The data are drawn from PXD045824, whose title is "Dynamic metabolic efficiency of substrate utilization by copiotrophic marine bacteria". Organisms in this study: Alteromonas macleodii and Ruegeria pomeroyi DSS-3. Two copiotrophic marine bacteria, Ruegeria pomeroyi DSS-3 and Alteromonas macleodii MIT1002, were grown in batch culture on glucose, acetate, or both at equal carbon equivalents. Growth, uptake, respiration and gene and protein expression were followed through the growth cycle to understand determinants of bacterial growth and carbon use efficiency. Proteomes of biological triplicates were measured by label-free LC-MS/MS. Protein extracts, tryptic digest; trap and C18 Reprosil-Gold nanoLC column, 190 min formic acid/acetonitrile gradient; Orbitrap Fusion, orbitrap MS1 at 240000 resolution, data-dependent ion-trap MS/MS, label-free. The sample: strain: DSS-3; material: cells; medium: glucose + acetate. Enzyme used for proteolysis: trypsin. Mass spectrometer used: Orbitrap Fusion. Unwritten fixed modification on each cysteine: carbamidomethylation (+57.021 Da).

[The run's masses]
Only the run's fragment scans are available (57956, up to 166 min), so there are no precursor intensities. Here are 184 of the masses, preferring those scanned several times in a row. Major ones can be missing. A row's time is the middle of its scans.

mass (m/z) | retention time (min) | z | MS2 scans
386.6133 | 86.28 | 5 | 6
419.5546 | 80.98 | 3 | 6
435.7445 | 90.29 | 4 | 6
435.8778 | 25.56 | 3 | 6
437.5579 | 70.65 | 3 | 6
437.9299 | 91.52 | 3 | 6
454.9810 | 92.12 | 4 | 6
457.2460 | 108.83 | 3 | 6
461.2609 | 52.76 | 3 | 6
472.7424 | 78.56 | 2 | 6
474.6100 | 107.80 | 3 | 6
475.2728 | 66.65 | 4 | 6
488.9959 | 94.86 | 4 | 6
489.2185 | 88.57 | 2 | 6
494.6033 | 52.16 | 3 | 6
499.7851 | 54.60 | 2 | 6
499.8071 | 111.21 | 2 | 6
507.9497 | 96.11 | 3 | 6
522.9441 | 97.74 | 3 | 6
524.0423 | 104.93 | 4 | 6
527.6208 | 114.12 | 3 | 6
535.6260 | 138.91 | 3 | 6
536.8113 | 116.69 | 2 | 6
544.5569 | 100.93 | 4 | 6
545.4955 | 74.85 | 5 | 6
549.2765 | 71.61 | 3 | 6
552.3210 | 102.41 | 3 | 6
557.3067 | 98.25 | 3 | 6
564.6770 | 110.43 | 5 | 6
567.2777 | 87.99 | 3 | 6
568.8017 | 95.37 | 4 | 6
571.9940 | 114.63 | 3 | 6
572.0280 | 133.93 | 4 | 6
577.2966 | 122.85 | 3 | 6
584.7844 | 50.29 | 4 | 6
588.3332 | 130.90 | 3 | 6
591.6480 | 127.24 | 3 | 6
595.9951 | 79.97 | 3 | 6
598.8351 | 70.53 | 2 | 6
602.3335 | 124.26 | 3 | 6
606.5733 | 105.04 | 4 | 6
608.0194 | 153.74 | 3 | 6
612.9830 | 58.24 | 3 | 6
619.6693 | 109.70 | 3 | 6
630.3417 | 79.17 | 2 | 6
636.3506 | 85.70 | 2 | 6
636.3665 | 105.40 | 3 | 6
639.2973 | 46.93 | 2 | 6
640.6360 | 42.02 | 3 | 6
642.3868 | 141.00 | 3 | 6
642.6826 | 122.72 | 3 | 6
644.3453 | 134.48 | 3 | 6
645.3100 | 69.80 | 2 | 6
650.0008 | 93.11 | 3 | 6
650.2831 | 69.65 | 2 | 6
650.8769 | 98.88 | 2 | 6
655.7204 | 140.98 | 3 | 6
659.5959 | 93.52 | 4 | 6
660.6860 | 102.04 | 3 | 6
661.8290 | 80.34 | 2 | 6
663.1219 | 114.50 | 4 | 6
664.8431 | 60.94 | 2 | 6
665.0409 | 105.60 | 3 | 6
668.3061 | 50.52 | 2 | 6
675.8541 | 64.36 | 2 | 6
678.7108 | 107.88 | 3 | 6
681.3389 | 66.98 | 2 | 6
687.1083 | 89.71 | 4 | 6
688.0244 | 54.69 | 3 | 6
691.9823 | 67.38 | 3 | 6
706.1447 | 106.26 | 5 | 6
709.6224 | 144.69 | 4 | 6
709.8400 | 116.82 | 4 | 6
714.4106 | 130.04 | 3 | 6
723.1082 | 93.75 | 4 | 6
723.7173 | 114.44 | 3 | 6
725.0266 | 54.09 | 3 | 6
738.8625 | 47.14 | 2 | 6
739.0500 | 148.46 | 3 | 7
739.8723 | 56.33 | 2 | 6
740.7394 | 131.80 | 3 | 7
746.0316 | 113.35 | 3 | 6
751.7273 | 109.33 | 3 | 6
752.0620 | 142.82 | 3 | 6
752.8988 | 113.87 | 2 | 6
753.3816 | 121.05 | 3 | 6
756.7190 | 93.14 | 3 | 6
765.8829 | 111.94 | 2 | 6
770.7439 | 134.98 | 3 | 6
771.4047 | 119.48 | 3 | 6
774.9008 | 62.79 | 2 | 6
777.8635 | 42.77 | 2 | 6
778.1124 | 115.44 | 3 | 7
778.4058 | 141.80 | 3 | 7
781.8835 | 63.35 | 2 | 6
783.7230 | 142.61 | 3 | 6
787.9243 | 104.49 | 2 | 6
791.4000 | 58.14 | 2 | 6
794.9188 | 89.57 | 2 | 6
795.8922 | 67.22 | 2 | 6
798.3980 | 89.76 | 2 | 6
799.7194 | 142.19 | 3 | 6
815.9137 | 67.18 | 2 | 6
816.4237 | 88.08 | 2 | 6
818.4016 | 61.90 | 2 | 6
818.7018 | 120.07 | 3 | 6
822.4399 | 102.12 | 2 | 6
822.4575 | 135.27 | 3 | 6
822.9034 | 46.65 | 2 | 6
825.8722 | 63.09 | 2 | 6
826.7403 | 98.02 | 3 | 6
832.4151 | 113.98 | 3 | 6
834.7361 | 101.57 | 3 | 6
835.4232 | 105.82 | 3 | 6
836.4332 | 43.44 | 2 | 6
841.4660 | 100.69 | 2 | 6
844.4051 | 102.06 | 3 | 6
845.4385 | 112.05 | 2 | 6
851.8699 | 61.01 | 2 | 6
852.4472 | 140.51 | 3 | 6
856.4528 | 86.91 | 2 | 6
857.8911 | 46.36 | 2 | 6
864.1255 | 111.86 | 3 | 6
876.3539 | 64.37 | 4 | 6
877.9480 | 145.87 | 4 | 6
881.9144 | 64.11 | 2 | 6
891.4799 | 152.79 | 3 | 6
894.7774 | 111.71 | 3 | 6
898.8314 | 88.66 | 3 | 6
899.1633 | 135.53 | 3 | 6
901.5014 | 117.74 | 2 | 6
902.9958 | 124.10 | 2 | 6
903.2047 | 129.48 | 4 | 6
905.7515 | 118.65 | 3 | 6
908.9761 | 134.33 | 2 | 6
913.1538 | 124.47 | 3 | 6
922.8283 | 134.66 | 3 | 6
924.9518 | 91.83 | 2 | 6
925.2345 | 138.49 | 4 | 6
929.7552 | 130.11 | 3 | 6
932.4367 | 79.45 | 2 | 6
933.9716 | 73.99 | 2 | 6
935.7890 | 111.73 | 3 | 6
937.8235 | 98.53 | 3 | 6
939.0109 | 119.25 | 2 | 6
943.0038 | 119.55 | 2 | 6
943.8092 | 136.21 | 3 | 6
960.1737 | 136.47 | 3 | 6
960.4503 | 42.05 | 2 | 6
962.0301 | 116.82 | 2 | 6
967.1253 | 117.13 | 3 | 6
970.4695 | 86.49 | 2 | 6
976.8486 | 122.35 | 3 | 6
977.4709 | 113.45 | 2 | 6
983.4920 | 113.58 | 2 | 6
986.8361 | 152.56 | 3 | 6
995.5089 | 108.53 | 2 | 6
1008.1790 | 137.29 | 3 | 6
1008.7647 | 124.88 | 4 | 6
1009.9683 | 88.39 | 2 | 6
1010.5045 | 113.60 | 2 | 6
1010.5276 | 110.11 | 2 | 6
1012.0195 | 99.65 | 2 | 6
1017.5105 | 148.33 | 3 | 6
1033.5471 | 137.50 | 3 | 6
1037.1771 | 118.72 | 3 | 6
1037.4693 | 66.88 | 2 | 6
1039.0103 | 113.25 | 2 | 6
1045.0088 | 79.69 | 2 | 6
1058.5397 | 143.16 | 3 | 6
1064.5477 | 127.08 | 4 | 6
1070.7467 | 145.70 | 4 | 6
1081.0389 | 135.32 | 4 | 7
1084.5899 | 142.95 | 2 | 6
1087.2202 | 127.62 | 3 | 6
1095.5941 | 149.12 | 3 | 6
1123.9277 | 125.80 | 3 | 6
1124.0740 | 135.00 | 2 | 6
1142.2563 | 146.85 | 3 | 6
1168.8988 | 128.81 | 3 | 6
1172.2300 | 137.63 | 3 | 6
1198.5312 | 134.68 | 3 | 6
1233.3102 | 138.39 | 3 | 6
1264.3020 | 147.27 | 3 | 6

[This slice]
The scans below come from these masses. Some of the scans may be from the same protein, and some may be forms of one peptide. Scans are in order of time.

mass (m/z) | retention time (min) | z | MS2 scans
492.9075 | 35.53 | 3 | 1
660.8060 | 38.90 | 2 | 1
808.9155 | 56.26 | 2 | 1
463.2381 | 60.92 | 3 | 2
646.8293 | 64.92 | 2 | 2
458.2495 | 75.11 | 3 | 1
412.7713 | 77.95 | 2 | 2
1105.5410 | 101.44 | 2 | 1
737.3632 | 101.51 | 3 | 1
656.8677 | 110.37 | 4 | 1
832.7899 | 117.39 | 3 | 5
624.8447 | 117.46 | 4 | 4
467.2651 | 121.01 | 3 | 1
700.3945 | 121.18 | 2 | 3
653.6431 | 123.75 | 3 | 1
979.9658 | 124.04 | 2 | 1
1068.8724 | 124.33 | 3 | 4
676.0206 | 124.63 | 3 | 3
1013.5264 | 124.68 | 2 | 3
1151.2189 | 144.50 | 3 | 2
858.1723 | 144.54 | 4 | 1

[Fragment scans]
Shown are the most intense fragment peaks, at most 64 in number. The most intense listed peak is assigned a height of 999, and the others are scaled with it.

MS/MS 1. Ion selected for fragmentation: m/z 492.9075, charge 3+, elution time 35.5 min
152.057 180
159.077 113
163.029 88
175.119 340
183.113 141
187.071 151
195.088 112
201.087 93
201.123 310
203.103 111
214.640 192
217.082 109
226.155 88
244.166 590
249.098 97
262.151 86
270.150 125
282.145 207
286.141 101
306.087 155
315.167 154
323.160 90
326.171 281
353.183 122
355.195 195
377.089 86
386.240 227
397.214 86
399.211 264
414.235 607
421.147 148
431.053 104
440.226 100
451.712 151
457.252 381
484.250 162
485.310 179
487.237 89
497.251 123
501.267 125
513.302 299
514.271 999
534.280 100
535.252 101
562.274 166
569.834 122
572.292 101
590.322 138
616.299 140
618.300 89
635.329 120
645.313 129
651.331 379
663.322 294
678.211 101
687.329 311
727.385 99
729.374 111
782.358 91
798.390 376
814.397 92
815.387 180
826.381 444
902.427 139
Candidate peptides: {"RGGQYTYHGPGQR": "99%"}
Protein: Octanoyltransferase (lipB, Q5LTM4)
Fragment matches: y(5) at 514.271, b(7) at 826.381, y(4) at 457.252, y(6) at 651.331, a(7) at 798.390, y(1) at 175.119, b(6) at 663.322, y(6)++ at 326.171, b(4) at 399.211, b(5) at 562.274, b(6)-H2O at 645.313, y(5)-NH3 at 497.251, a(6) at 635.329, a(5) at 534.280, y(4)-NH3 at 440.226, y(7) at 814.397, b(6)-H2O++ at 323.160, precursor-NH3+++ at 487.237

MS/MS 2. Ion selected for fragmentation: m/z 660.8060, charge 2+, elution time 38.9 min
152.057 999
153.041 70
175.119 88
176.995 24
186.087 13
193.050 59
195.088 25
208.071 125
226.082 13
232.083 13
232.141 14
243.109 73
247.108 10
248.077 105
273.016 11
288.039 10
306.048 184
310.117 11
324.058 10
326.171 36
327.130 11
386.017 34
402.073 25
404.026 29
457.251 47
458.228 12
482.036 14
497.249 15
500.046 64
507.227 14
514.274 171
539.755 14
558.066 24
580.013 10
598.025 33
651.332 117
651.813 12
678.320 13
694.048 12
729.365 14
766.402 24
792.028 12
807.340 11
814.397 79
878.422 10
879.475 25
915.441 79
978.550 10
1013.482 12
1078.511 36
Relative to scan 1, the neutral mass is about 156.10 Da lighter. Shared peaks include scan 1's y(1), y(4), y(5), y(6), y(6)++ and y(7). Shifted by that mass: scan 1's b(4) to 243.109 (b(3) here), b(6) to 507.227 (b(5) here).
Candidate peptides: {"GGQYTYHGPGQR": "99%"}
Protein: Octanoyltransferase (lipB, Q5LTM4)
Fragment matches: y(5) at 514.274, y(6) at 651.332, y(1) at 175.119, y(8) at 915.441, y(7) at 814.397, b(3) at 243.109, y(4) at 457.251, y(6)++ at 326.171, y(9) at 1078.511, y(5)-NH3 at 497.249, y(9)++ at 539.755, b(5) at 507.227, b(3)-NH3 at 226.082, y(8)++ at 458.228, b(7) at 807.340

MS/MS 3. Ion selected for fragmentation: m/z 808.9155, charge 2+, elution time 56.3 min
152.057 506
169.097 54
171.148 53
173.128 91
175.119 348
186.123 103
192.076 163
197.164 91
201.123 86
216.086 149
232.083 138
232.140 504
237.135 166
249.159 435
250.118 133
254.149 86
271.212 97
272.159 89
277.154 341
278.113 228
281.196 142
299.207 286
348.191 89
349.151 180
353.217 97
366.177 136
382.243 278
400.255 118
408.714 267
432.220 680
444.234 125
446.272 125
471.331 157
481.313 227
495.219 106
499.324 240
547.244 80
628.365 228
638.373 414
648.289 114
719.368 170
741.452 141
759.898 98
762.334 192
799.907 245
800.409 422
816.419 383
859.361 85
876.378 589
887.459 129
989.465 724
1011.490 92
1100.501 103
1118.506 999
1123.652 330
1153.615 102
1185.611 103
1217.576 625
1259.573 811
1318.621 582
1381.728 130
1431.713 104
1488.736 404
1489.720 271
Candidate peptides: {"KGLTVEINNTDAEGR": "99%"}
Protein: Cytosol aminopeptidase family protein (SPO3717, Q5LM47)
Fragment matches: y(10) at 1118.506, y(9) at 989.465, y(4) at 432.220, y(11) at 1217.576, y(8) at 876.378, y(12) at 1318.621, y(2) at 232.140, precursor-NH3++ at 800.409, y(14) at 1488.736, y(1) at 175.119, b(3) at 299.207, b(4)-H2O at 382.243, precursor-H2O++ at 799.907, b(5) at 499.324, b(6) at 628.365, b(5)-H2O at 481.313, y(7) at 762.334, a(5) at 471.331, b(3)-H2O at 281.196, b(7) at 741.452, b(4) at 400.255, y(6) at 648.289, y(13) at 1431.713, b(2) at 186.123, b(11) at 1185.611, y(10)-H2O at 1100.501, a(3) at 271.212, int(TV-CO) at 173.128, int(GLT) at 272.159, int(TV) at 201.123, int(GLT-H2O) at 254.149, y(8)-NH3 at 859.361, y(5) at 547.244, b(2)-NH3 at 169.097

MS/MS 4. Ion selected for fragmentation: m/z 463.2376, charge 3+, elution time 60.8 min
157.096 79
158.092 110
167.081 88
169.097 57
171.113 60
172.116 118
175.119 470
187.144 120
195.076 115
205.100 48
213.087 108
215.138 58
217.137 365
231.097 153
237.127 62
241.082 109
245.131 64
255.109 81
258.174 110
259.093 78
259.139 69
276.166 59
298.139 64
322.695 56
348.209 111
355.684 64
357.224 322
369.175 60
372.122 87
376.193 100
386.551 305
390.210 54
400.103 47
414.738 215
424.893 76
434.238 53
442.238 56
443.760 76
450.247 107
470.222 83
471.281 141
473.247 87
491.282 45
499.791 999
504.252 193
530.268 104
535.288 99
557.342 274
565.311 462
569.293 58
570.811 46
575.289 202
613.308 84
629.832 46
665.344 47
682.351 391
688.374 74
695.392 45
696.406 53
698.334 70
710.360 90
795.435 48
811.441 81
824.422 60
Candidate peptides: {"EEMGLDRPALTR": "99%"}
Protein: Peptide/nickel/opine uptake family ABC transporter, permease protein (SPO2996, Q5LP54)
Fragment matches: y(9)++ at 499.791, y(1) at 175.119, y(10)++ at 565.311, y(6)++ at 357.224, y(5) at 557.342, y(7)++ at 414.738, a(2) at 231.097, y(8)++ at 471.281, int(LT-CO) at 187.144, y(1)-NH3 at 158.092, b(2)-H2O at 241.082, b(3)-H2O at 372.122, y(7)-NH3 at 811.441, b(2) at 259.093, y(2)-NH3 at 259.139, int(GL) at 171.113, y(2) at 276.166, int(LT) at 215.138, int(PA) at 169.097, int(GLDR) at 442.238, y(11)++ at 629.832, y(9)-NH3++ at 491.282

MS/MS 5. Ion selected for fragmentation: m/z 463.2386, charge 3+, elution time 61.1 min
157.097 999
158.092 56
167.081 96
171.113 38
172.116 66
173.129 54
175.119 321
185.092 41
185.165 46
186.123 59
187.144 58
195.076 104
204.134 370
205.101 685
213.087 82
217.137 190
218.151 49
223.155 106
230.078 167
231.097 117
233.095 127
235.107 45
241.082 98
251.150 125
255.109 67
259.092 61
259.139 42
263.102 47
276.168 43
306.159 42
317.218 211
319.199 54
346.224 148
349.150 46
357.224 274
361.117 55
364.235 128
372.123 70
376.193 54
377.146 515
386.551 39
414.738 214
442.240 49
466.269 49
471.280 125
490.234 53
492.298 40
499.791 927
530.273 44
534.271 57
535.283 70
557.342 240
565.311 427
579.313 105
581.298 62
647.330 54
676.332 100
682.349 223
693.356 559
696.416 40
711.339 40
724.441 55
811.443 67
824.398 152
Same precursor as scan 4 and at about the same time. Recurring here: scan 4's y(1), y(2), y(5), y(6)++, y(7)++, y(8)++, y(9)++ and y(10)++.
Candidate peptides: {"EEMGLDRPALTR": "99%"}
Protein: Peptide/nickel/opine uptake family ABC transporter, permease protein (SPO2996, Q5LP54)
Fragment matches: y(9)++ at 499.791, y(10)++ at 565.311, y(1) at 175.119, y(6)++ at 357.224, y(5) at 557.342, y(7)++ at 414.738, y(8)++ at 471.280, a(2) at 231.097, b(2)-H2O at 241.082, b(3)-H2O at 372.123, y(7)-NH3 at 811.443, b(2) at 259.092, y(3)-H2O++ at 186.123, y(1)-NH3 at 158.092, int(GLDR) at 442.240, y(2) at 276.168, y(2)-NH3 at 259.139, y(6)-NH3 at 696.416

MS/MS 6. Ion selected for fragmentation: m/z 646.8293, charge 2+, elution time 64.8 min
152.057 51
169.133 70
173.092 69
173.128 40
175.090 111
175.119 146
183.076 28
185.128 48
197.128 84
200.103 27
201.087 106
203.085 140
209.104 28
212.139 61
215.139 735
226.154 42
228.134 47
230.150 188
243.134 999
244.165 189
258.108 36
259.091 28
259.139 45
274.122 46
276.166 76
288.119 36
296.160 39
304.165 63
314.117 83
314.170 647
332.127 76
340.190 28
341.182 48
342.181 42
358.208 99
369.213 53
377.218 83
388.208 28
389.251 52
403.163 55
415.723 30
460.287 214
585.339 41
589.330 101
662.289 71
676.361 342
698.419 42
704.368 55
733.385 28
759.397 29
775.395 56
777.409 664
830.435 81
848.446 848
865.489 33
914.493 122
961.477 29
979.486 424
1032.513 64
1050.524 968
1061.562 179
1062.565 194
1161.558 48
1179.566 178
Candidate peptides: {"IEAMATSEALTR": "99%"}
Protein: Cytosol aminopeptidase family protein (SPO3717, Q5LM47)
Fragment matches: b(2) at 243.134, y(10) at 1050.524, y(8) at 848.446, a(2) at 215.139, y(7) at 777.409, b(3) at 314.170, y(9) at 979.486, y(6) at 676.361, y(4) at 460.287, y(11) at 1179.566, y(1) at 175.119, int(AM) at 203.085, int(AM-CO) at 175.090, int(EA) at 201.087, y(5) at 589.330, int(EAM-H2O) at 314.117, y(8)-H2O at 830.435, int(EAM) at 332.127, y(2) at 276.166, int(AT) at 173.092, y(10)-H2O at 1032.513, int(EAMA) at 403.163, y(3) at 389.251, y(11)-H2O at 1161.558, int(AL) at 185.128, int(AMA) at 274.122, y(2)-NH3 at 259.139, b(3)-H2O at 296.160, int(SEA) at 288.119, y(8)-H2O++ at 415.723, y(7)-H2O at 759.397, y(9)-H2O at 961.477, int(EA-H2O) at 183.076
Likely also present: TKFSELNLNPK [z=2] - b(2) at 230.150, y(2) at 244.165, y(3) at 358.208, b(3) at 377.218, y(5) at 585.339, y(6) at 698.419, y(8) at 914.493, y(9) at 1061.562

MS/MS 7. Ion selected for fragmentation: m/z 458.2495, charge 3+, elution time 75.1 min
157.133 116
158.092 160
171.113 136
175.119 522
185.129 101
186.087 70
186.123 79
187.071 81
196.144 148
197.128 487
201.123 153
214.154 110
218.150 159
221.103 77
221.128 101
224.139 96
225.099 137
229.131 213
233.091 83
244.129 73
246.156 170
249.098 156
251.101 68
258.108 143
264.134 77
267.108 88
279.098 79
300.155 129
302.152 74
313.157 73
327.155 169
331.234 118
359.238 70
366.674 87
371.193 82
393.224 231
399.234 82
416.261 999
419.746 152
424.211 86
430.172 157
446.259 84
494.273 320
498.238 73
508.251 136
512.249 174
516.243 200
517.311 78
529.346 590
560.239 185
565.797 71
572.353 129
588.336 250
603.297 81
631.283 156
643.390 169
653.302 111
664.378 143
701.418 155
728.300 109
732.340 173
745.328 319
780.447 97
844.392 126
Candidate peptides: {"KDMGGAANVLGLAR": "99%"}
Protein: Cytosol aminopeptidase family protein (SPO3717, Q5LM47)
Fragment matches: y(4) at 416.261, y(5) at 529.346, y(1) at 175.119, b(8) at 745.328, y(2)-NH3 at 229.131, y(2) at 246.156, y(1)-NH3 at 158.092, b(7) at 631.283, b(9) at 844.392, b(8)-NH3 at 728.300, y(4)-NH3 at 399.234, b(2) at 244.129, int(GGA) at 186.087, y(3) at 359.238
Likely also present: QIYEHLAADLAK [z=3] - y(2) at 218.150, y(3) at 331.234, y(4) at 446.259, y(6) at 588.336, y(7) at 701.418

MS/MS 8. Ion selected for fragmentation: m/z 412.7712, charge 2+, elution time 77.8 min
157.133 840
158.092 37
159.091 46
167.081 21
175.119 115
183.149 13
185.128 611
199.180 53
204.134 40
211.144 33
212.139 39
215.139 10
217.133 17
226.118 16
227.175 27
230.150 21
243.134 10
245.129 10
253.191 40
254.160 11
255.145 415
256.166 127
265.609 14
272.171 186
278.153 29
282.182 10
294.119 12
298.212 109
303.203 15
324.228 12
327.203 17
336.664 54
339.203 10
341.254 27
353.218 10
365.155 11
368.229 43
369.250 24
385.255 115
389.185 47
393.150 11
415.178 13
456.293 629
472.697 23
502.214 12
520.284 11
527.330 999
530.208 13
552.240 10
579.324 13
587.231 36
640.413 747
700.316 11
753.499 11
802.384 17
Candidate peptides: {"ALLAALPR": "99%"}
Protein: Cytosol aminopeptidase family protein (SPO3717, Q5LM47)
Fragment matches: y(5) at 527.330, a(2) at 157.133, y(6) at 640.413, y(4) at 456.293, b(2) at 185.128, y(2)-NH3 at 255.145, y(2) at 272.171, int(LAA) at 256.166, y(1) at 175.119, y(3) at 385.255, b(3) at 298.212, int(LL-CO) at 199.180, y(3)-NH3 at 368.229, y(1)-NH3 at 158.092, int(LP) at 211.144, a(4) at 341.254, int(LL) at 227.175, b(4) at 369.250, int(LP-CO) at 183.149, y(7) at 753.499, y(2)-H2O at 254.160, int(AALP) at 353.218, int(ALP) at 282.182

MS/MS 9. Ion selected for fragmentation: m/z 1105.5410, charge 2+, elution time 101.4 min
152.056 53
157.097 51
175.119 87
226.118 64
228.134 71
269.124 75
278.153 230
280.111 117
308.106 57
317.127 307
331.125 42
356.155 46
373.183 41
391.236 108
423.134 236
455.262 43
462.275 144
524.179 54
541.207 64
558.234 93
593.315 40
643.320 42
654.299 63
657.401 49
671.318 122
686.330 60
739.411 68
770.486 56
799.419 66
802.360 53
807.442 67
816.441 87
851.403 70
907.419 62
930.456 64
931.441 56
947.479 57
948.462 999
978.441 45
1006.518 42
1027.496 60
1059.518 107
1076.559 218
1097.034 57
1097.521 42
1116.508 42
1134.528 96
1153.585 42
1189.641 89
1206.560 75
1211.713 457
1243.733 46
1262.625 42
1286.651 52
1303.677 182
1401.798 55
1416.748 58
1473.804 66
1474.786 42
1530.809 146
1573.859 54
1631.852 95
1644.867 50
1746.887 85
Candidate peptides: {"GVCFDTGGLNLKPGNSMALMK": "99%"}
Protein: Cytosol aminopeptidase family protein (SPO3717, Q5LM47)
Fragment matches: y(9) at 948.462, b(3) at 317.127, int(CFD) at 423.134, y(2) at 278.153, y(10) at 1076.559, y(12) at 1303.677, y(15) at 1530.809, y(4) at 462.275, int(CF-CO) at 280.111, y(3) at 391.236, y(10)-NH3 at 1059.518, b(11) at 1134.528, y(16) at 1631.852, int(PGNSMA) at 558.234, y(11) at 1189.641, y(16)++ at 816.441, y(17) at 1746.887, int(PGN) at 269.124, int(LN) at 228.134, y(8) at 851.403, y(14) at 1473.804, y(9)-H2O at 930.456, y(19)++ at 1027.496, precursor-NH3++ at 1097.034, y(18)++ at 947.479, int(CF) at 308.106, y(9)-NH3 at 931.441, int(CFDT) at 524.179, y(12)-NH3 at 1286.651, b(2) at 157.097, int(PGNS) at 356.155, b(11)-H2O at 1116.508, int(DTGG) at 331.125, b(12) at 1262.625, y(5) at 593.315

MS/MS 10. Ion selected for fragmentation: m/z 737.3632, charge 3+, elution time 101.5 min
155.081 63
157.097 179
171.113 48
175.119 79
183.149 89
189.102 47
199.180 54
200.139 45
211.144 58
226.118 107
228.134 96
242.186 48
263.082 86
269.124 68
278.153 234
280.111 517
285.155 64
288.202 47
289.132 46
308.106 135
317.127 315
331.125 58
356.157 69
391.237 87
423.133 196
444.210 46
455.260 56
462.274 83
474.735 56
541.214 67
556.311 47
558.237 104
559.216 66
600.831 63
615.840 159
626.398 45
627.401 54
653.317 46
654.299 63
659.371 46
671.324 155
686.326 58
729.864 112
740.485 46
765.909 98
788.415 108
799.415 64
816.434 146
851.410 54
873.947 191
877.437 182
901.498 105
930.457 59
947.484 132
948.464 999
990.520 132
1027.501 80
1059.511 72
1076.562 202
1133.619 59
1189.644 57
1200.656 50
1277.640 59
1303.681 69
Same neutral mass as scan 9, at another charge and at about the same time. Shared peaks include scan 9's y(8), y(9), y(10), y(11), y(12), y(16)++, y(18)++ and y(19)++.
Candidate peptides: {"GVCFDTGGLNLKPGNSMALMK": "99%"}
Protein: Cytosol aminopeptidase family protein (SPO3717, Q5LM47)
Fragment matches: y(9) at 948.464, int(CF-CO) at 280.111, b(3) at 317.127, y(2) at 278.153, y(10) at 1076.562, int(CFD) at 423.133, y(17)++ at 873.947, b(2) at 157.097, y(16)++ at 816.434, int(CF) at 308.106, y(18)++ at 947.484, int(PGNSMA) at 558.237, y(15)++ at 765.909, int(LN) at 228.134, y(3) at 391.237, y(4) at 462.274, y(19)++ at 1027.501, y(12) at 1303.681, int(PGNS) at 356.157, int(PGN) at 269.124, int(GLN) at 285.155, int(PG) at 155.081, y(9)-H2O at 930.457, int(DTGG) at 331.125, y(11) at 1189.644, y(9)++ at 474.735, y(8) at 851.410, int(GL) at 171.113, int(LK) at 242.186, a(3) at 289.132, int(LN-CO) at 200.139

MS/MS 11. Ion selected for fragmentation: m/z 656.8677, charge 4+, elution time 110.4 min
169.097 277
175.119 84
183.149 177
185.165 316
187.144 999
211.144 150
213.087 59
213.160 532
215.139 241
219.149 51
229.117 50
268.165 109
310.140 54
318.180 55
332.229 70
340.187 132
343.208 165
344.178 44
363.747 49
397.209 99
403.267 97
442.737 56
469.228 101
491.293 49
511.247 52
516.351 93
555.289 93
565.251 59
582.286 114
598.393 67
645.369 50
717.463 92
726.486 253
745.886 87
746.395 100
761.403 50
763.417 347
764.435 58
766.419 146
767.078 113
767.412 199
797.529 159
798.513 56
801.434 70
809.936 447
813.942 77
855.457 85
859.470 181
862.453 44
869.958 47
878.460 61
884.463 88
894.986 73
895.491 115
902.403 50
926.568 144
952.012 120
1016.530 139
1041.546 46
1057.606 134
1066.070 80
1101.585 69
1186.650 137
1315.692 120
Candidate peptides: {"VLIPAVENAVSGNAFRPGDILTSRK": "99%"}
Protein: Cytosol aminopeptidase family protein (SPO3717, Q5LM47)
Fragment matches: b(2) at 213.160, y(15)++ at 809.936, a(2) at 185.165, y(22)+++ iso1 at 767.412, y(16)++ at 859.470, y(14)++ at 766.419, y(19)++ at 1016.530, y(18)++ at 952.012, y(17)++ iso1 at 895.491, int(PAVENA) at 582.286, y(22)+++ at 767.078, int(PAV) at 268.165, int(PAVE) at 397.209, y(6) at 717.463, y(20)++ at 1066.070, y(17)++ at 894.986, y(21)++ at 1101.585, int(PAVEN) at 511.247, y(11)++ at 645.369, y(4) at 491.293
Likely also present: TIETPLEEMEAPILAGKK [z=3] - b(2) at 215.139, y(3) at 332.229, y(4) at 403.267, y(5) at 516.351, y(7) at 726.486, y(8) at 797.529, y(9) at 926.568, y(10) at 1057.606, y(11) at 1186.650, y(12) at 1315.692

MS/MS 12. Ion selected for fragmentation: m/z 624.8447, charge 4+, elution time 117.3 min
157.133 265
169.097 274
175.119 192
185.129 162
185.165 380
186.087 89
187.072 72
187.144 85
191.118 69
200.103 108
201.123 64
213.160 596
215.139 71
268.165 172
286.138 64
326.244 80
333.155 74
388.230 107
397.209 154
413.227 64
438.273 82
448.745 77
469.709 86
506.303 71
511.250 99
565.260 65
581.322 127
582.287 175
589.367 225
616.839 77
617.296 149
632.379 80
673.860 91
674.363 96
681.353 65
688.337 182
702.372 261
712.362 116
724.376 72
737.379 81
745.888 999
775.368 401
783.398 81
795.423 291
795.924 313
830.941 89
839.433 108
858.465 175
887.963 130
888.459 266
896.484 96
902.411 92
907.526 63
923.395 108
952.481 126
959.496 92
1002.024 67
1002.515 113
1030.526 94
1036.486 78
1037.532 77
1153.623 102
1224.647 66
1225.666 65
Against scan 11, this peptide measures about 128.09 Da lighter. Recurring here: that scan's b(2). Shifted by that mass, divided by the ion's charge: scan 11's y(6) to 589.367 (y(5) here), y(11)++ to 581.322 (y(10)++ here), y(14)++ to 702.372 (y(13)++ here), y(15)++ to 745.888 (y(14)++ here), y(16)++ to 795.423 (y(15)++ here).
Candidate peptides: {"VLIPAVENAVSGNAFRPGDILTSR": "99%"}
Protein: Cytosol aminopeptidase family protein (SPO3717, Q5LM47)
Fragment matches: y(14)++ at 745.888, b(2) at 213.160, a(2) at 185.165, y(15)++ iso1 at 795.924, y(15)++ at 795.423, int(PA) at 169.097, y(17)++ iso1 at 888.459, y(13)++ at 702.372, y(5) at 589.367, y(1) at 175.119, y(8) at 858.465, int(PAVENA) at 582.287, int(PAV) at 268.165, int(PAVE) at 397.209, y(17)++ at 887.963, y(10)++ at 581.322, y(18)++ at 952.481, int(PAVEN) at 511.250, y(12)++ iso1 at 674.363, y(12)++ at 673.860, int(NA) at 186.087, y(16)++ at 830.941, int(LT-CO) at 187.144, y(14)-NH3++ at 737.379, b(3) at 326.244, y(11)++ at 616.839, y(20)++ at 1037.532, int(NAF) at 333.155, y(21)+++ at 724.376, int(LT) at 215.139, y(19)++ at 1002.024, int(GDI) at 286.138, b(9) at 907.526

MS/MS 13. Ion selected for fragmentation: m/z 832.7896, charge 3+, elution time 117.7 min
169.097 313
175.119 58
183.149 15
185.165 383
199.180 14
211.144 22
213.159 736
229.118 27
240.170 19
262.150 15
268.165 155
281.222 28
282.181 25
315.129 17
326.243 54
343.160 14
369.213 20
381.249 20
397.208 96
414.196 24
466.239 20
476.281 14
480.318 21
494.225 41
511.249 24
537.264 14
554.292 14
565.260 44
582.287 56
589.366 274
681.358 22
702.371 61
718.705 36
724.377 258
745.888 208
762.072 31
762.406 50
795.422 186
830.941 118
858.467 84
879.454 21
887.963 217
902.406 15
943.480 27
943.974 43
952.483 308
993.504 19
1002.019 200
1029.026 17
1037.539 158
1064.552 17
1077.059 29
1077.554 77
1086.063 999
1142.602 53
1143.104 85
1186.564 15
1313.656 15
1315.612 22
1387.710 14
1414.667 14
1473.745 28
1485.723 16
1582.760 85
Same neutral mass as scan 12, in a different charge state and at about the same time. Shared peaks include that scan's y(14)++, y(15)++, y(16)++, y(17)++, y(18)++, y(19)++, y(20)++ and y(21)+++.
Candidate peptides: {"VLIPAVENAVSGNAFRPGDILTSR": "99%"}
Protein: Cytosol aminopeptidase family protein (SPO3717, Q5LM47)
Fragment matches: y(21)++ at 1086.063, b(2) at 213.159, a(2) at 185.165, int(PA) at 169.097, y(18)++ at 952.483, y(5) at 589.366, y(21)+++ at 724.377, y(17)++ at 887.963, y(14)++ at 745.888, y(19)++ at 1002.019, y(15)++ at 795.422, y(20)++ at 1037.539, int(PAV) at 268.165, y(16)++ at 830.941, int(PAVE) at 397.208, y(22)++ iso1 at 1143.104, y(8) at 858.467, y(21)-NH3++ at 1077.554, y(13)++ at 702.371, y(1) at 175.119, int(PAVENA) at 582.287, b(3) at 326.243, y(22)++ at 1142.602, y(22)+++ iso1 at 762.406, y(18)-NH3++ at 943.974, y(22)+++ at 762.072, y(21)-H2O++ at 1077.059, y(14)-NH3 at 1473.745, y(18)-H2O++ at 943.480, int(VE) at 229.118, int(IPA) at 282.181, int(AVEN) at 414.196, int(PAVEN) at 511.249, int(IP) at 211.144, y(17)-NH3++ at 879.454, int(IPAV) at 381.249, y(19)-NH3++ at 993.504, y(20)-NH3++ at 1029.026, int(ENA) at 315.129, int(IP-CO) at 183.149, y(2) at 262.150, int(VEN) at 343.160, y(4) at 476.281

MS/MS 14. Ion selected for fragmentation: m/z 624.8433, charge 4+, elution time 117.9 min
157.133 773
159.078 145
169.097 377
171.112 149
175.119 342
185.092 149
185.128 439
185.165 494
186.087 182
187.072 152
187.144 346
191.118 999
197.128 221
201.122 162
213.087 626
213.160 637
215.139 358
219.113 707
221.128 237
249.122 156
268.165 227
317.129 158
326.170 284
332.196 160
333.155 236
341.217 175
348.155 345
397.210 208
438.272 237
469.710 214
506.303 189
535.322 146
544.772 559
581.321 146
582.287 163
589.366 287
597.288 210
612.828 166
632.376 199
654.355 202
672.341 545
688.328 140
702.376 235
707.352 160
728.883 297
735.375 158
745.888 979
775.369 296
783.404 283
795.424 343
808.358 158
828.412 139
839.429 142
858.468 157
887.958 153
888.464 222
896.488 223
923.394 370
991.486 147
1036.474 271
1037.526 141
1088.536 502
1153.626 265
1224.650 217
The same neutral mass as scan 13, in a different charge state and at about the same time. Recurring here: that scan's b(2), y(1), y(5), y(8), y(13)++, y(14)++, y(15)++ and y(17)++.
Candidate peptides: {"VLIPAVENAVSGNAFRPGDILTSR": "90%"}
Protein: Cytosol aminopeptidase family protein (SPO3717, Q5LM47)
Fragment matches: y(14)++ at 745.888, b(2) at 213.160, a(2) at 185.165, y(15)++ at 795.424, y(1) at 175.119, y(5) at 589.366, int(NAF) at 333.155, y(13)++ at 702.376, int(PAV) at 268.165, y(17)++ iso1 at 888.464, int(PAVE) at 397.210, int(PAVENA) at 582.287, y(8) at 858.468, y(17)++ at 887.958, y(10)++ at 581.321
Likely also present: ALFANMAGSLIEHEQIK [z=3] - b(2) at 185.128, b(3) at 332.196, y(5) at 654.355, y(7) at 896.488, y(10) at 1153.626, y(11) at 1224.650

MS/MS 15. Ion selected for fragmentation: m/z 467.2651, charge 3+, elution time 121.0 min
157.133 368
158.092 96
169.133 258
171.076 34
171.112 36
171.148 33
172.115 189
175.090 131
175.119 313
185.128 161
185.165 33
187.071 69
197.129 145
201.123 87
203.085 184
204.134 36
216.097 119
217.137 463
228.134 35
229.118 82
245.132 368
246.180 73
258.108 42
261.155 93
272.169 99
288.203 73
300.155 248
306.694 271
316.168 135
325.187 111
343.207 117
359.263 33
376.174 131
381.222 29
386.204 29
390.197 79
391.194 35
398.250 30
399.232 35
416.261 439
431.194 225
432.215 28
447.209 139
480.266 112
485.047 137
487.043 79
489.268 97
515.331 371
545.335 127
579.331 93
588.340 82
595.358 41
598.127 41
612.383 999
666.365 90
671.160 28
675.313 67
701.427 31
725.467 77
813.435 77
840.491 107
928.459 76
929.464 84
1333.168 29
Candidate peptides: {"MIMALDLPVQLR": "99%"}
Protein: Cytosol aminopeptidase family protein (SPO3717, Q5LM47)
Fragment matches: y(5) at 612.383, a(2) at 217.137, y(3) at 416.261, y(4) at 515.331, int(AL-CO) at 157.133, b(2) at 245.132, y(1) at 175.119, y(5)++ at 306.694, int(PV-CO) at 169.133, int(ALD) at 300.155, int(MALD) at 431.194, int(MA) at 203.085, int(AL) at 185.128, int(PV) at 197.129, b(4) at 447.209, int(IMA) at 316.168, int(MA-CO) at 175.090, b(3) at 376.174, int(PVQ) at 325.187, y(7) at 840.491, y(1)-NH3 at 158.092, int(LD-CO) at 201.123, int(LD) at 229.118, y(6) at 725.467, y(2) at 288.203, b(6) at 675.313, y(5)-NH3 at 595.358, int(VQ) at 228.134, y(3)-NH3 at 399.232, y(3)-H2O at 398.250

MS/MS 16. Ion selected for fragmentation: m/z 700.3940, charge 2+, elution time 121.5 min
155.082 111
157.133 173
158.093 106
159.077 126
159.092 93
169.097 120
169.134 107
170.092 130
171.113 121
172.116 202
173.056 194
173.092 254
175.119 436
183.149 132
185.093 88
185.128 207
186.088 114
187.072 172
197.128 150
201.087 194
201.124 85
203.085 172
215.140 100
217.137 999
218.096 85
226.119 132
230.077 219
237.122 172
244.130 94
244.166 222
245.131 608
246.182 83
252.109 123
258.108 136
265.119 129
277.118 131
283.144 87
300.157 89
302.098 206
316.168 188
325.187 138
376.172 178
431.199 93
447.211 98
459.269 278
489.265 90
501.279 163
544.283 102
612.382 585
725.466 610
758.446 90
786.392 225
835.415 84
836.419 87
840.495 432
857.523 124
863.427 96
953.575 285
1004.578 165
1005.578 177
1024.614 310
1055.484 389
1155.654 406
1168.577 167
The same neutral mass as scan 15, in a different charge state and at about the same time. Recurring here: that scan's b(2), b(3), b(4), y(1), y(5), y(6) and y(7).
Candidate peptides: {"MIMALDLPVQLR": "99%"}
Protein: Cytosol aminopeptidase family protein (SPO3717, Q5LM47)
Fragment matches: a(2) at 217.137, y(6) at 725.466, b(2) at 245.131, y(5) at 612.382, y(1) at 175.119, y(7) at 840.495, y(10) at 1155.654, y(9) at 1024.614, y(8) at 953.575, int(IMA) at 316.168, b(3) at 376.172, int(PVQ) at 325.187, y(1)-NH3 at 158.093, b(4) at 447.211, int(MALD) at 431.199, int(ALD) at 300.157
Likely also present: DGEAASFGGHIGYNFDLGNR [z=3] - b(2) at 173.056, b(3) at 302.098, y(4) at 459.269, y(9) at 1055.484, y(10) at 1168.577

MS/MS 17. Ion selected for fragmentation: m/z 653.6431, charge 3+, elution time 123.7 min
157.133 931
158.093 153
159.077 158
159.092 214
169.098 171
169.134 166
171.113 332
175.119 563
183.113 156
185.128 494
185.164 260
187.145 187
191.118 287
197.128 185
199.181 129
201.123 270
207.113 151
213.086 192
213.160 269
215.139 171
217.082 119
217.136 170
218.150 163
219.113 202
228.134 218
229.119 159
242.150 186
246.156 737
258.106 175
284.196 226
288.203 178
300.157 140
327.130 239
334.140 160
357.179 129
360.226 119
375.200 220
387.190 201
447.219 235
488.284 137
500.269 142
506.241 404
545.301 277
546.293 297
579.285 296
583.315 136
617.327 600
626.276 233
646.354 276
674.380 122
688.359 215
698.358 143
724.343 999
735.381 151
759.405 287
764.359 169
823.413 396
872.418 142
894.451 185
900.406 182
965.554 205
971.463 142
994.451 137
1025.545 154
Candidate peptides: {"ITDGLTDYDAAVAFMEAR": "99%"}
Protein: Octanoyltransferase (lipB, Q5LTM4)
Fragment matches: y(6) at 724.343, y(2) at 246.156, y(1) at 175.119, y(4) at 506.241, y(7) at 823.413, y(3) at 375.200, b(4) at 387.190, a(2) at 187.145, y(8) at 894.451, b(2)-H2O at 197.128, int(DAA) at 258.106, b(2) at 215.139, y(1)-NH3 at 158.093, b(5) at 500.269, b(9) at 994.451, b(6)-H2O at 583.315
Likely also present: ALGDVTVLAAGASAAAAGEAAAK [z=3] - b(2) at 185.128, y(2) at 218.150, b(3) at 242.150, b(4) at 357.179, y(4) at 360.226, y(7) at 617.327, y(8) at 688.359

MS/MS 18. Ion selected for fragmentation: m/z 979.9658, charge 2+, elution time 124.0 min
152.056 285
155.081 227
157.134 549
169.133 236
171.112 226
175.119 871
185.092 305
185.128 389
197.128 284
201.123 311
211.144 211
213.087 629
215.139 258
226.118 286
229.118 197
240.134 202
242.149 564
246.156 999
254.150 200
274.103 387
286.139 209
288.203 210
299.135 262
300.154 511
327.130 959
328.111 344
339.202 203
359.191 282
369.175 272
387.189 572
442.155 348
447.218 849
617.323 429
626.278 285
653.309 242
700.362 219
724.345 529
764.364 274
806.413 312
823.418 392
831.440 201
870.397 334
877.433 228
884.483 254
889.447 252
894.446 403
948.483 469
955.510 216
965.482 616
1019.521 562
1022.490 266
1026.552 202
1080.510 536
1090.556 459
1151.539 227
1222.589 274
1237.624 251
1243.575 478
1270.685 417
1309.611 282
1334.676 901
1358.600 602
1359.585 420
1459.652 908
Same neutral mass as scan 17, at another charge and at about the same time. The peaks in common include that scan's b(2), b(4), y(1), y(2), y(6), y(7) and y(8).
Candidate peptides: {"ITDGLTDYDAAVAFMEAR": "99%"}
Protein: Octanoyltransferase (lipB, Q5LTM4)
Fragment matches: y(2) at 246.156, y(13) at 1459.652, y(1) at 175.119, y(9) at 965.482, y(12) at 1358.600, b(4) at 387.189, int(AAV) at 242.149, y(10) at 1080.510, y(6) at 724.345, y(11) at 1243.575, y(8) at 894.446, y(7) at 823.418, int(TDG) at 274.103, b(2)-H2O at 197.128, a(4) at 359.191, b(4)-H2O at 369.175, b(2) at 215.139, y(5) at 653.309, y(8)-NH3 at 877.433, int(DGL) at 286.139

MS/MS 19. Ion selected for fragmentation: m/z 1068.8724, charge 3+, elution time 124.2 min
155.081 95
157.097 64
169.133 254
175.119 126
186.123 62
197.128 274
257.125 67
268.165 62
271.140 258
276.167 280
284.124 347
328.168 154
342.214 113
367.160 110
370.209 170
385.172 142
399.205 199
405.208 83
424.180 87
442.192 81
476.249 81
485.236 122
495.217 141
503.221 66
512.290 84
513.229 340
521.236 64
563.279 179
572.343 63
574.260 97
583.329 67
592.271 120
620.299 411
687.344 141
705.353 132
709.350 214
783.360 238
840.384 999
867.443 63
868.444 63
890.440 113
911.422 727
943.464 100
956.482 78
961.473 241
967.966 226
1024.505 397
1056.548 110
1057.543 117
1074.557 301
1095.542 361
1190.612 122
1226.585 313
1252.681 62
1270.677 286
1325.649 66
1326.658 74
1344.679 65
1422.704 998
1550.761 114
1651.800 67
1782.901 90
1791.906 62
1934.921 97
Candidate peptides: {"ASGFTGAIGQALPVPGETGAPVMALAGYGSAETR": "99%"}
Protein: Cytosol aminopeptidase family protein (SPO3717, Q5LM47)
Fragment matches: y(8) at 840.384, y(14) at 1422.704, y(9) at 911.422, y(6) at 620.299, y(10) at 1024.505, y(11) at 1095.542, int(PGE) at 284.124, int(PGETGA) at 513.229, y(12) at 1226.585, b(12) at 1074.557, b(14) at 1270.677, y(2) at 276.167, int(PV) at 197.128, int(PV-CO) at 169.133, b(11) at 961.473, y(7) at 783.360, y(20)++ at 967.966, int(APVM) at 399.205, y(5) at 563.279, int(AIGQ) at 370.209, int(PVM) at 328.168, int(PGET) at 385.172, b(8)-H2O at 687.344, b(8) at 705.353, y(1) at 175.119, b(7) at 592.271, b(12)-H2O iso1 at 1057.543, y(16) at 1550.761, b(10) at 890.440, b(12)-H2O at 1056.548, b(11)-H2O at 943.464, y(20) at 1934.921, b(7)-H2O at 574.260, int(PG) at 155.081, b(20) at 1782.901, int(PVMAL) at 512.290, y(3) at 405.208, int(PGETG) at 442.192, y(4) at 476.249, y(13) iso1 at 1326.658, int(PVMALA) at 583.329, y(17) at 1651.800, int(GQA) at 257.125, b(6)-H2O at 503.221, y(13) at 1325.649, b(6) at 521.236, int(APV) at 268.165

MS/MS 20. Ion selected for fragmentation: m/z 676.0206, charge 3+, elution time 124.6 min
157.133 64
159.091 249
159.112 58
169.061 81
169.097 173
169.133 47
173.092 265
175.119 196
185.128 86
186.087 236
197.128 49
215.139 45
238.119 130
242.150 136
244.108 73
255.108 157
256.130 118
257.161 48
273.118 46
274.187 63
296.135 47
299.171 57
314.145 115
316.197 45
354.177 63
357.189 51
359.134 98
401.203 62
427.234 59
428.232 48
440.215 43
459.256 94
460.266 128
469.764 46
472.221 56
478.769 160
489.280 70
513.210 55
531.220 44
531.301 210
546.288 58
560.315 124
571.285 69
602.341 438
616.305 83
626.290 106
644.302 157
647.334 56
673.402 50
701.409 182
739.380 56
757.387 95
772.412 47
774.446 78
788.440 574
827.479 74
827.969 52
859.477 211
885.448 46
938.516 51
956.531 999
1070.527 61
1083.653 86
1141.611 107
Candidate peptides: {"TALDGWLQGQPASVAAWVR": "99%"}
Protein: Cytosol aminopeptidase family protein (SPO3717, Q5LM47)
Fragment matches: y(9) at 956.531, y(7) at 788.440, y(5) at 602.341, b(2) at 173.092, immonium W at 159.091, int(QG) at 186.087, y(8) at 859.477, y(4) at 531.301, y(1) at 175.119, y(6) at 701.409, int(PA) at 169.097, y(9)++ at 478.769, b(6) at 644.302, int(LQ) at 242.150, int(PAS-H2O) at 238.119, y(3) at 460.266, int(PAS) at 256.130, int(QGQ) at 314.145, y(11) at 1141.611, b(6)-H2O at 626.290, int(DGW) at 359.134, b(7) at 757.387, int(AL) at 185.128, a(6) at 616.305, int(GW) at 244.108, int(AL-CO) at 157.133, y(2) at 274.187, int(GQPA) at 354.177, b(4) at 401.203, b(10) at 1070.527, int(LQG) at 299.171, b(7)-H2O at 739.380, int(LDGW) at 472.221, y(9)-H2O at 938.516, int(GWL) at 357.189, y(2)-NH3 at 257.161, int(WLQ) at 428.232, y(9)-H2O++ at 469.764, b(8) at 885.448, b(5)-H2O at 440.215

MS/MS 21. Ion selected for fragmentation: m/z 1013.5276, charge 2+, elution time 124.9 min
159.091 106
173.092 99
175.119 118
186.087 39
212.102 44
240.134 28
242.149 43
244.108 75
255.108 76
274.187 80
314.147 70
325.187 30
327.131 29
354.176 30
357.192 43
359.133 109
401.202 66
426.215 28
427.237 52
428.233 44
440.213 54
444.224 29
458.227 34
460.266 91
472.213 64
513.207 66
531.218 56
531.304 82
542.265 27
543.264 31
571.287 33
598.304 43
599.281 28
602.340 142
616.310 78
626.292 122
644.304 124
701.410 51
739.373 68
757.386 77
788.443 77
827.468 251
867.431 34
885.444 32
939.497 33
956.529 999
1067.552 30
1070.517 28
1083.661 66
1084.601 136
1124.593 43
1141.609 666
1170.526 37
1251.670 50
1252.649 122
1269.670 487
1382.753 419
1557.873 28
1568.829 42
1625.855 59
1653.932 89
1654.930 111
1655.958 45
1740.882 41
Same neutral mass as scan 20, at another charge and at about the same time. Shared peaks include that scan's y(2), y(3), y(4), y(5), y(6), y(7), y(9) and y(11).
Candidate peptides: {"TALDGWLQGQPASVAAWVR": "99%"}
Protein: Cytosol aminopeptidase family protein (SPO3717, Q5LM47)
Fragment matches: y(9) at 956.529, y(11) at 1141.609, y(12) at 1269.670, y(13) at 1382.753, y(5) at 602.340, b(6) at 644.304, b(6)-H2O at 626.292, y(12)-NH3 at 1252.649, y(1) at 175.119, int(DGW) at 359.133, immonium W at 159.091, b(2) at 173.092, y(3) at 460.266, y(4) at 531.304, y(2) at 274.187, a(6) at 616.310, b(7) at 757.386, y(7) at 788.443, int(GW) at 244.108, int(QGQ) at 314.147, b(7)-H2O at 739.373, b(4) at 401.202, y(15) at 1625.855, b(5)-H2O at 440.213, y(6) at 701.410, int(LQ) at 242.149, y(11)-NH3 at 1124.593, int(GWL) at 357.192, y(14) at 1568.829, y(16) at 1740.882, int(QG) at 186.087, b(5) at 458.227, b(8)-H2O at 867.431, y(9)-NH3 at 939.497, b(8) at 885.444, int(GQPA) at 354.176, y(10)-NH3 at 1067.552, b(10) at 1070.517

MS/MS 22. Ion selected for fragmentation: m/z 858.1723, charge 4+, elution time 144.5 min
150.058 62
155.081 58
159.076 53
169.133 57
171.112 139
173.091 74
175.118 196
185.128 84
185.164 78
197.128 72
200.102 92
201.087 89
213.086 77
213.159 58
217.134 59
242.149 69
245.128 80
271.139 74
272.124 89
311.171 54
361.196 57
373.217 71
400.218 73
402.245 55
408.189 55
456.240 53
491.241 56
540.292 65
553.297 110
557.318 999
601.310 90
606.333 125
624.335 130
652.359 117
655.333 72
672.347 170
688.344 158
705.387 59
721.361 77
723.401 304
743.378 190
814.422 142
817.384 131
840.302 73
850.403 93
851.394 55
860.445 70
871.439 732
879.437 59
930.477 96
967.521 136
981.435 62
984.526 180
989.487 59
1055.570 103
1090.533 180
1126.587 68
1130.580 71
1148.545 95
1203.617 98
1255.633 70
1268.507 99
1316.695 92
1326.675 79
Candidate peptides: {"VAVGPDLAPFYSDDDSAAQALAEAALGAADPVWR": "99%"}
Protein: Cytosol aminopeptidase family protein (SPO3717, Q5LM47)
Fragment matches: y(4) at 557.318, y(8) at 871.439, b(8) at 723.401, y(1) at 175.118, y(6) at 743.378, y(9) at 984.526, y(5) at 672.347, y(7) at 814.422, b(2) at 171.112, b(10) at 967.521, b(7) at 652.359, y(10) at 1055.570, int(AQ) at 200.102, int(AEA) at 272.124, int(AE) at 201.087, int(LA) at 185.128, int(PF) at 245.128, y(13) at 1326.675, int(PD) at 213.086, int(AAQ) at 271.139, int(AE-CO) at 173.091, int(PV) at 197.128, y(13)-NH3++ at 655.333, b(11) at 1130.580, y(12) at 1255.633, int(ALG) at 242.149, y(11) at 1126.587, y(4)-NH3 at 540.292, int(PF-CO) at 217.134, b(8)-H2O at 705.387, int(GP) at 155.081, y(2) at 361.196, int(PV-CO) at 169.133, int(PFY) at 408.189, int(SA) at 159.076

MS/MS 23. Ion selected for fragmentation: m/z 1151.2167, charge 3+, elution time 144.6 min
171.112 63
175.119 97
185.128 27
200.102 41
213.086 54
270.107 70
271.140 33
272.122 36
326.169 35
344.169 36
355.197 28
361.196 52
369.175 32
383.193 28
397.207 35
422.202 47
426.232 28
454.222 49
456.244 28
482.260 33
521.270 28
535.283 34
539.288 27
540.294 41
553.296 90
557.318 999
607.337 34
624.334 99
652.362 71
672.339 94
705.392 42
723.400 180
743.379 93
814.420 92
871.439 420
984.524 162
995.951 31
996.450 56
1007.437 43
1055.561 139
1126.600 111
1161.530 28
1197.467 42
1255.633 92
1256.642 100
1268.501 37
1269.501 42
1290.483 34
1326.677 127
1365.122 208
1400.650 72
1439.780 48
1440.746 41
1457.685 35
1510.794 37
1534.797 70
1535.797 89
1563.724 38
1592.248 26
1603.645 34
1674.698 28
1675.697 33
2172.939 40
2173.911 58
Compared with scan 22, this peptide measures about 21.97 Da heavier. Recurring here: that scan's y(6), y(7), y(8), y(9), y(10), y(11), y(12) and y(13).
Candidate peptides: {"VAVGPDLAPFYSDDDSAAQALAEAALGAADPVWR and a sodium ion in place of a proton (+21.982 Da), position not fixed by the fragments": "90%"}
Protein: Cytosol aminopeptidase family protein (SPO3717, Q5LM47)
Fragment matches: y(4) at 557.318, y(8) at 871.439, y(26)++ at 1365.122, b(8) at 723.400, y(9) at 984.524, y(10) at 1055.561, y(13) at 1326.677, y(11) at 1126.600, y(12) iso1 at 1256.642, y(1) at 175.119, y(5) at 672.339, y(6) at 743.379, y(7) at 814.420, y(12) at 1255.633, y(27)++ at 1400.650, b(7) at 652.362, int(GPD) at 270.107, b(2) at 171.112, int(PD) at 213.086, y(2) at 361.196, b(8)-H2O at 705.392, int(AQ) at 200.102, y(4)-NH3 at 540.294, y(15) at 1510.794, y(2)-NH3 at 344.169, int(AEA) at 272.122, int(PDL) at 326.169, int(PDLA) at 397.207, int(AAQ) at 271.140, int(VGPD) at 369.175, b(6)-H2O at 521.270, y(23)++ at 1161.530, int(GPDL) at 383.193, int(LA) at 185.128, b(6) at 539.288

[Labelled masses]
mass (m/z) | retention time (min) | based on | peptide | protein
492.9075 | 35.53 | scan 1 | RGGQYTYHGPGQR | lipB
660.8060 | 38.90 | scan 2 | GGQYTYHGPGQR | lipB
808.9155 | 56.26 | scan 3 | KGLTVEINNTDAEGR | Cytosol aminopeptidase family protein (Q5LM47)
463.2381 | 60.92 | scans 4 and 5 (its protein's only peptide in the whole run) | EEMGLDRPALTR | Peptide/nickel/opine uptake family ABC transporter, permease protein (Q5LP54) (rests on one peptide)
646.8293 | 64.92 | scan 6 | IEAMATSEALTR | Cytosol aminopeptidase family protein (Q5LM47)
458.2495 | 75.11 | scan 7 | KDMGGAANVLGLAR | Cytosol aminopeptidase family protein (Q5LM47)
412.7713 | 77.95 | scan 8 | ALLAALPR | Cytosol aminopeptidase family protein (Q5LM47)
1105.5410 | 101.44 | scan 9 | GVCFDTGGLNLKPGNSMALMK | Cytosol aminopeptidase family protein (Q5LM47)
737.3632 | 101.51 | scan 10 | GVCFDTGGLNLKPGNSMALMK | Cytosol aminopeptidase family protein (Q5LM47)
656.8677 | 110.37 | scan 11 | VLIPAVENAVSGNAFRPGDILTSRK | Cytosol aminopeptidase family protein (Q5LM47)
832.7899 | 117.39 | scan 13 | VLIPAVENAVSGNAFRPGDILTSR | Cytosol aminopeptidase family protein (Q5LM47)
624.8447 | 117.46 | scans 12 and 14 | VLIPAVENAVSGNAFRPGDILTSR | Cytosol aminopeptidase family protein (Q5LM47)
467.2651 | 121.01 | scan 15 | MIMALDLPVQLR | Cytosol aminopeptidase family protein (Q5LM47)
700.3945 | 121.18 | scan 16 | MIMALDLPVQLR | Cytosol aminopeptidase family protein (Q5LM47)
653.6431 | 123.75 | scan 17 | ITDGLTDYDAAVAFMEAR | lipB
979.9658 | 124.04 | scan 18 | ITDGLTDYDAAVAFMEAR | lipB
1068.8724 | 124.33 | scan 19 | ASGFTGAIGQALPVPGETGAPVMALAGYGSAETR | Cytosol aminopeptidase family protein (Q5LM47)
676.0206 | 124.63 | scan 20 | TALDGWLQGQPASVAAWVR | Cytosol aminopeptidase family protein (Q5LM47)
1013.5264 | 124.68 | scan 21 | TALDGWLQGQPASVAAWVR | Cytosol aminopeptidase family protein (Q5LM47)
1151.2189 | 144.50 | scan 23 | VAVGPDLAPFYSDDDSAAQALAEAALGAADPVWR, carrying a sodium ion in place of a proton (+21.982 Da) at an undetermined site | Cytosol aminopeptidase family protein (Q5LM47)
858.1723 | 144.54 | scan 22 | VAVGPDLAPFYSDDDSAAQALAEAALGAADPVWR | Cytosol aminopeptidase family protein (Q5LM47)

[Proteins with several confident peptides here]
- Scans 1, 2, 17 and 18: 3 peptides of Octanoyltransferase (lipB, Q5LTM4). These scans cover residues 5-22 and 68-80 of its 216 residues.
- Scans 3, 6, 7, 8, 9, 10, 11, 12, 13, 14, 15, 16, 19, 20, 21, 22 and 23: 11 peptides of Cytosol aminopeptidase family protein (SPO3717, Q5LM47). These scans cover residues 21-73, 141-152, 229-314, 344-377 and 448-455 of its 459 residues.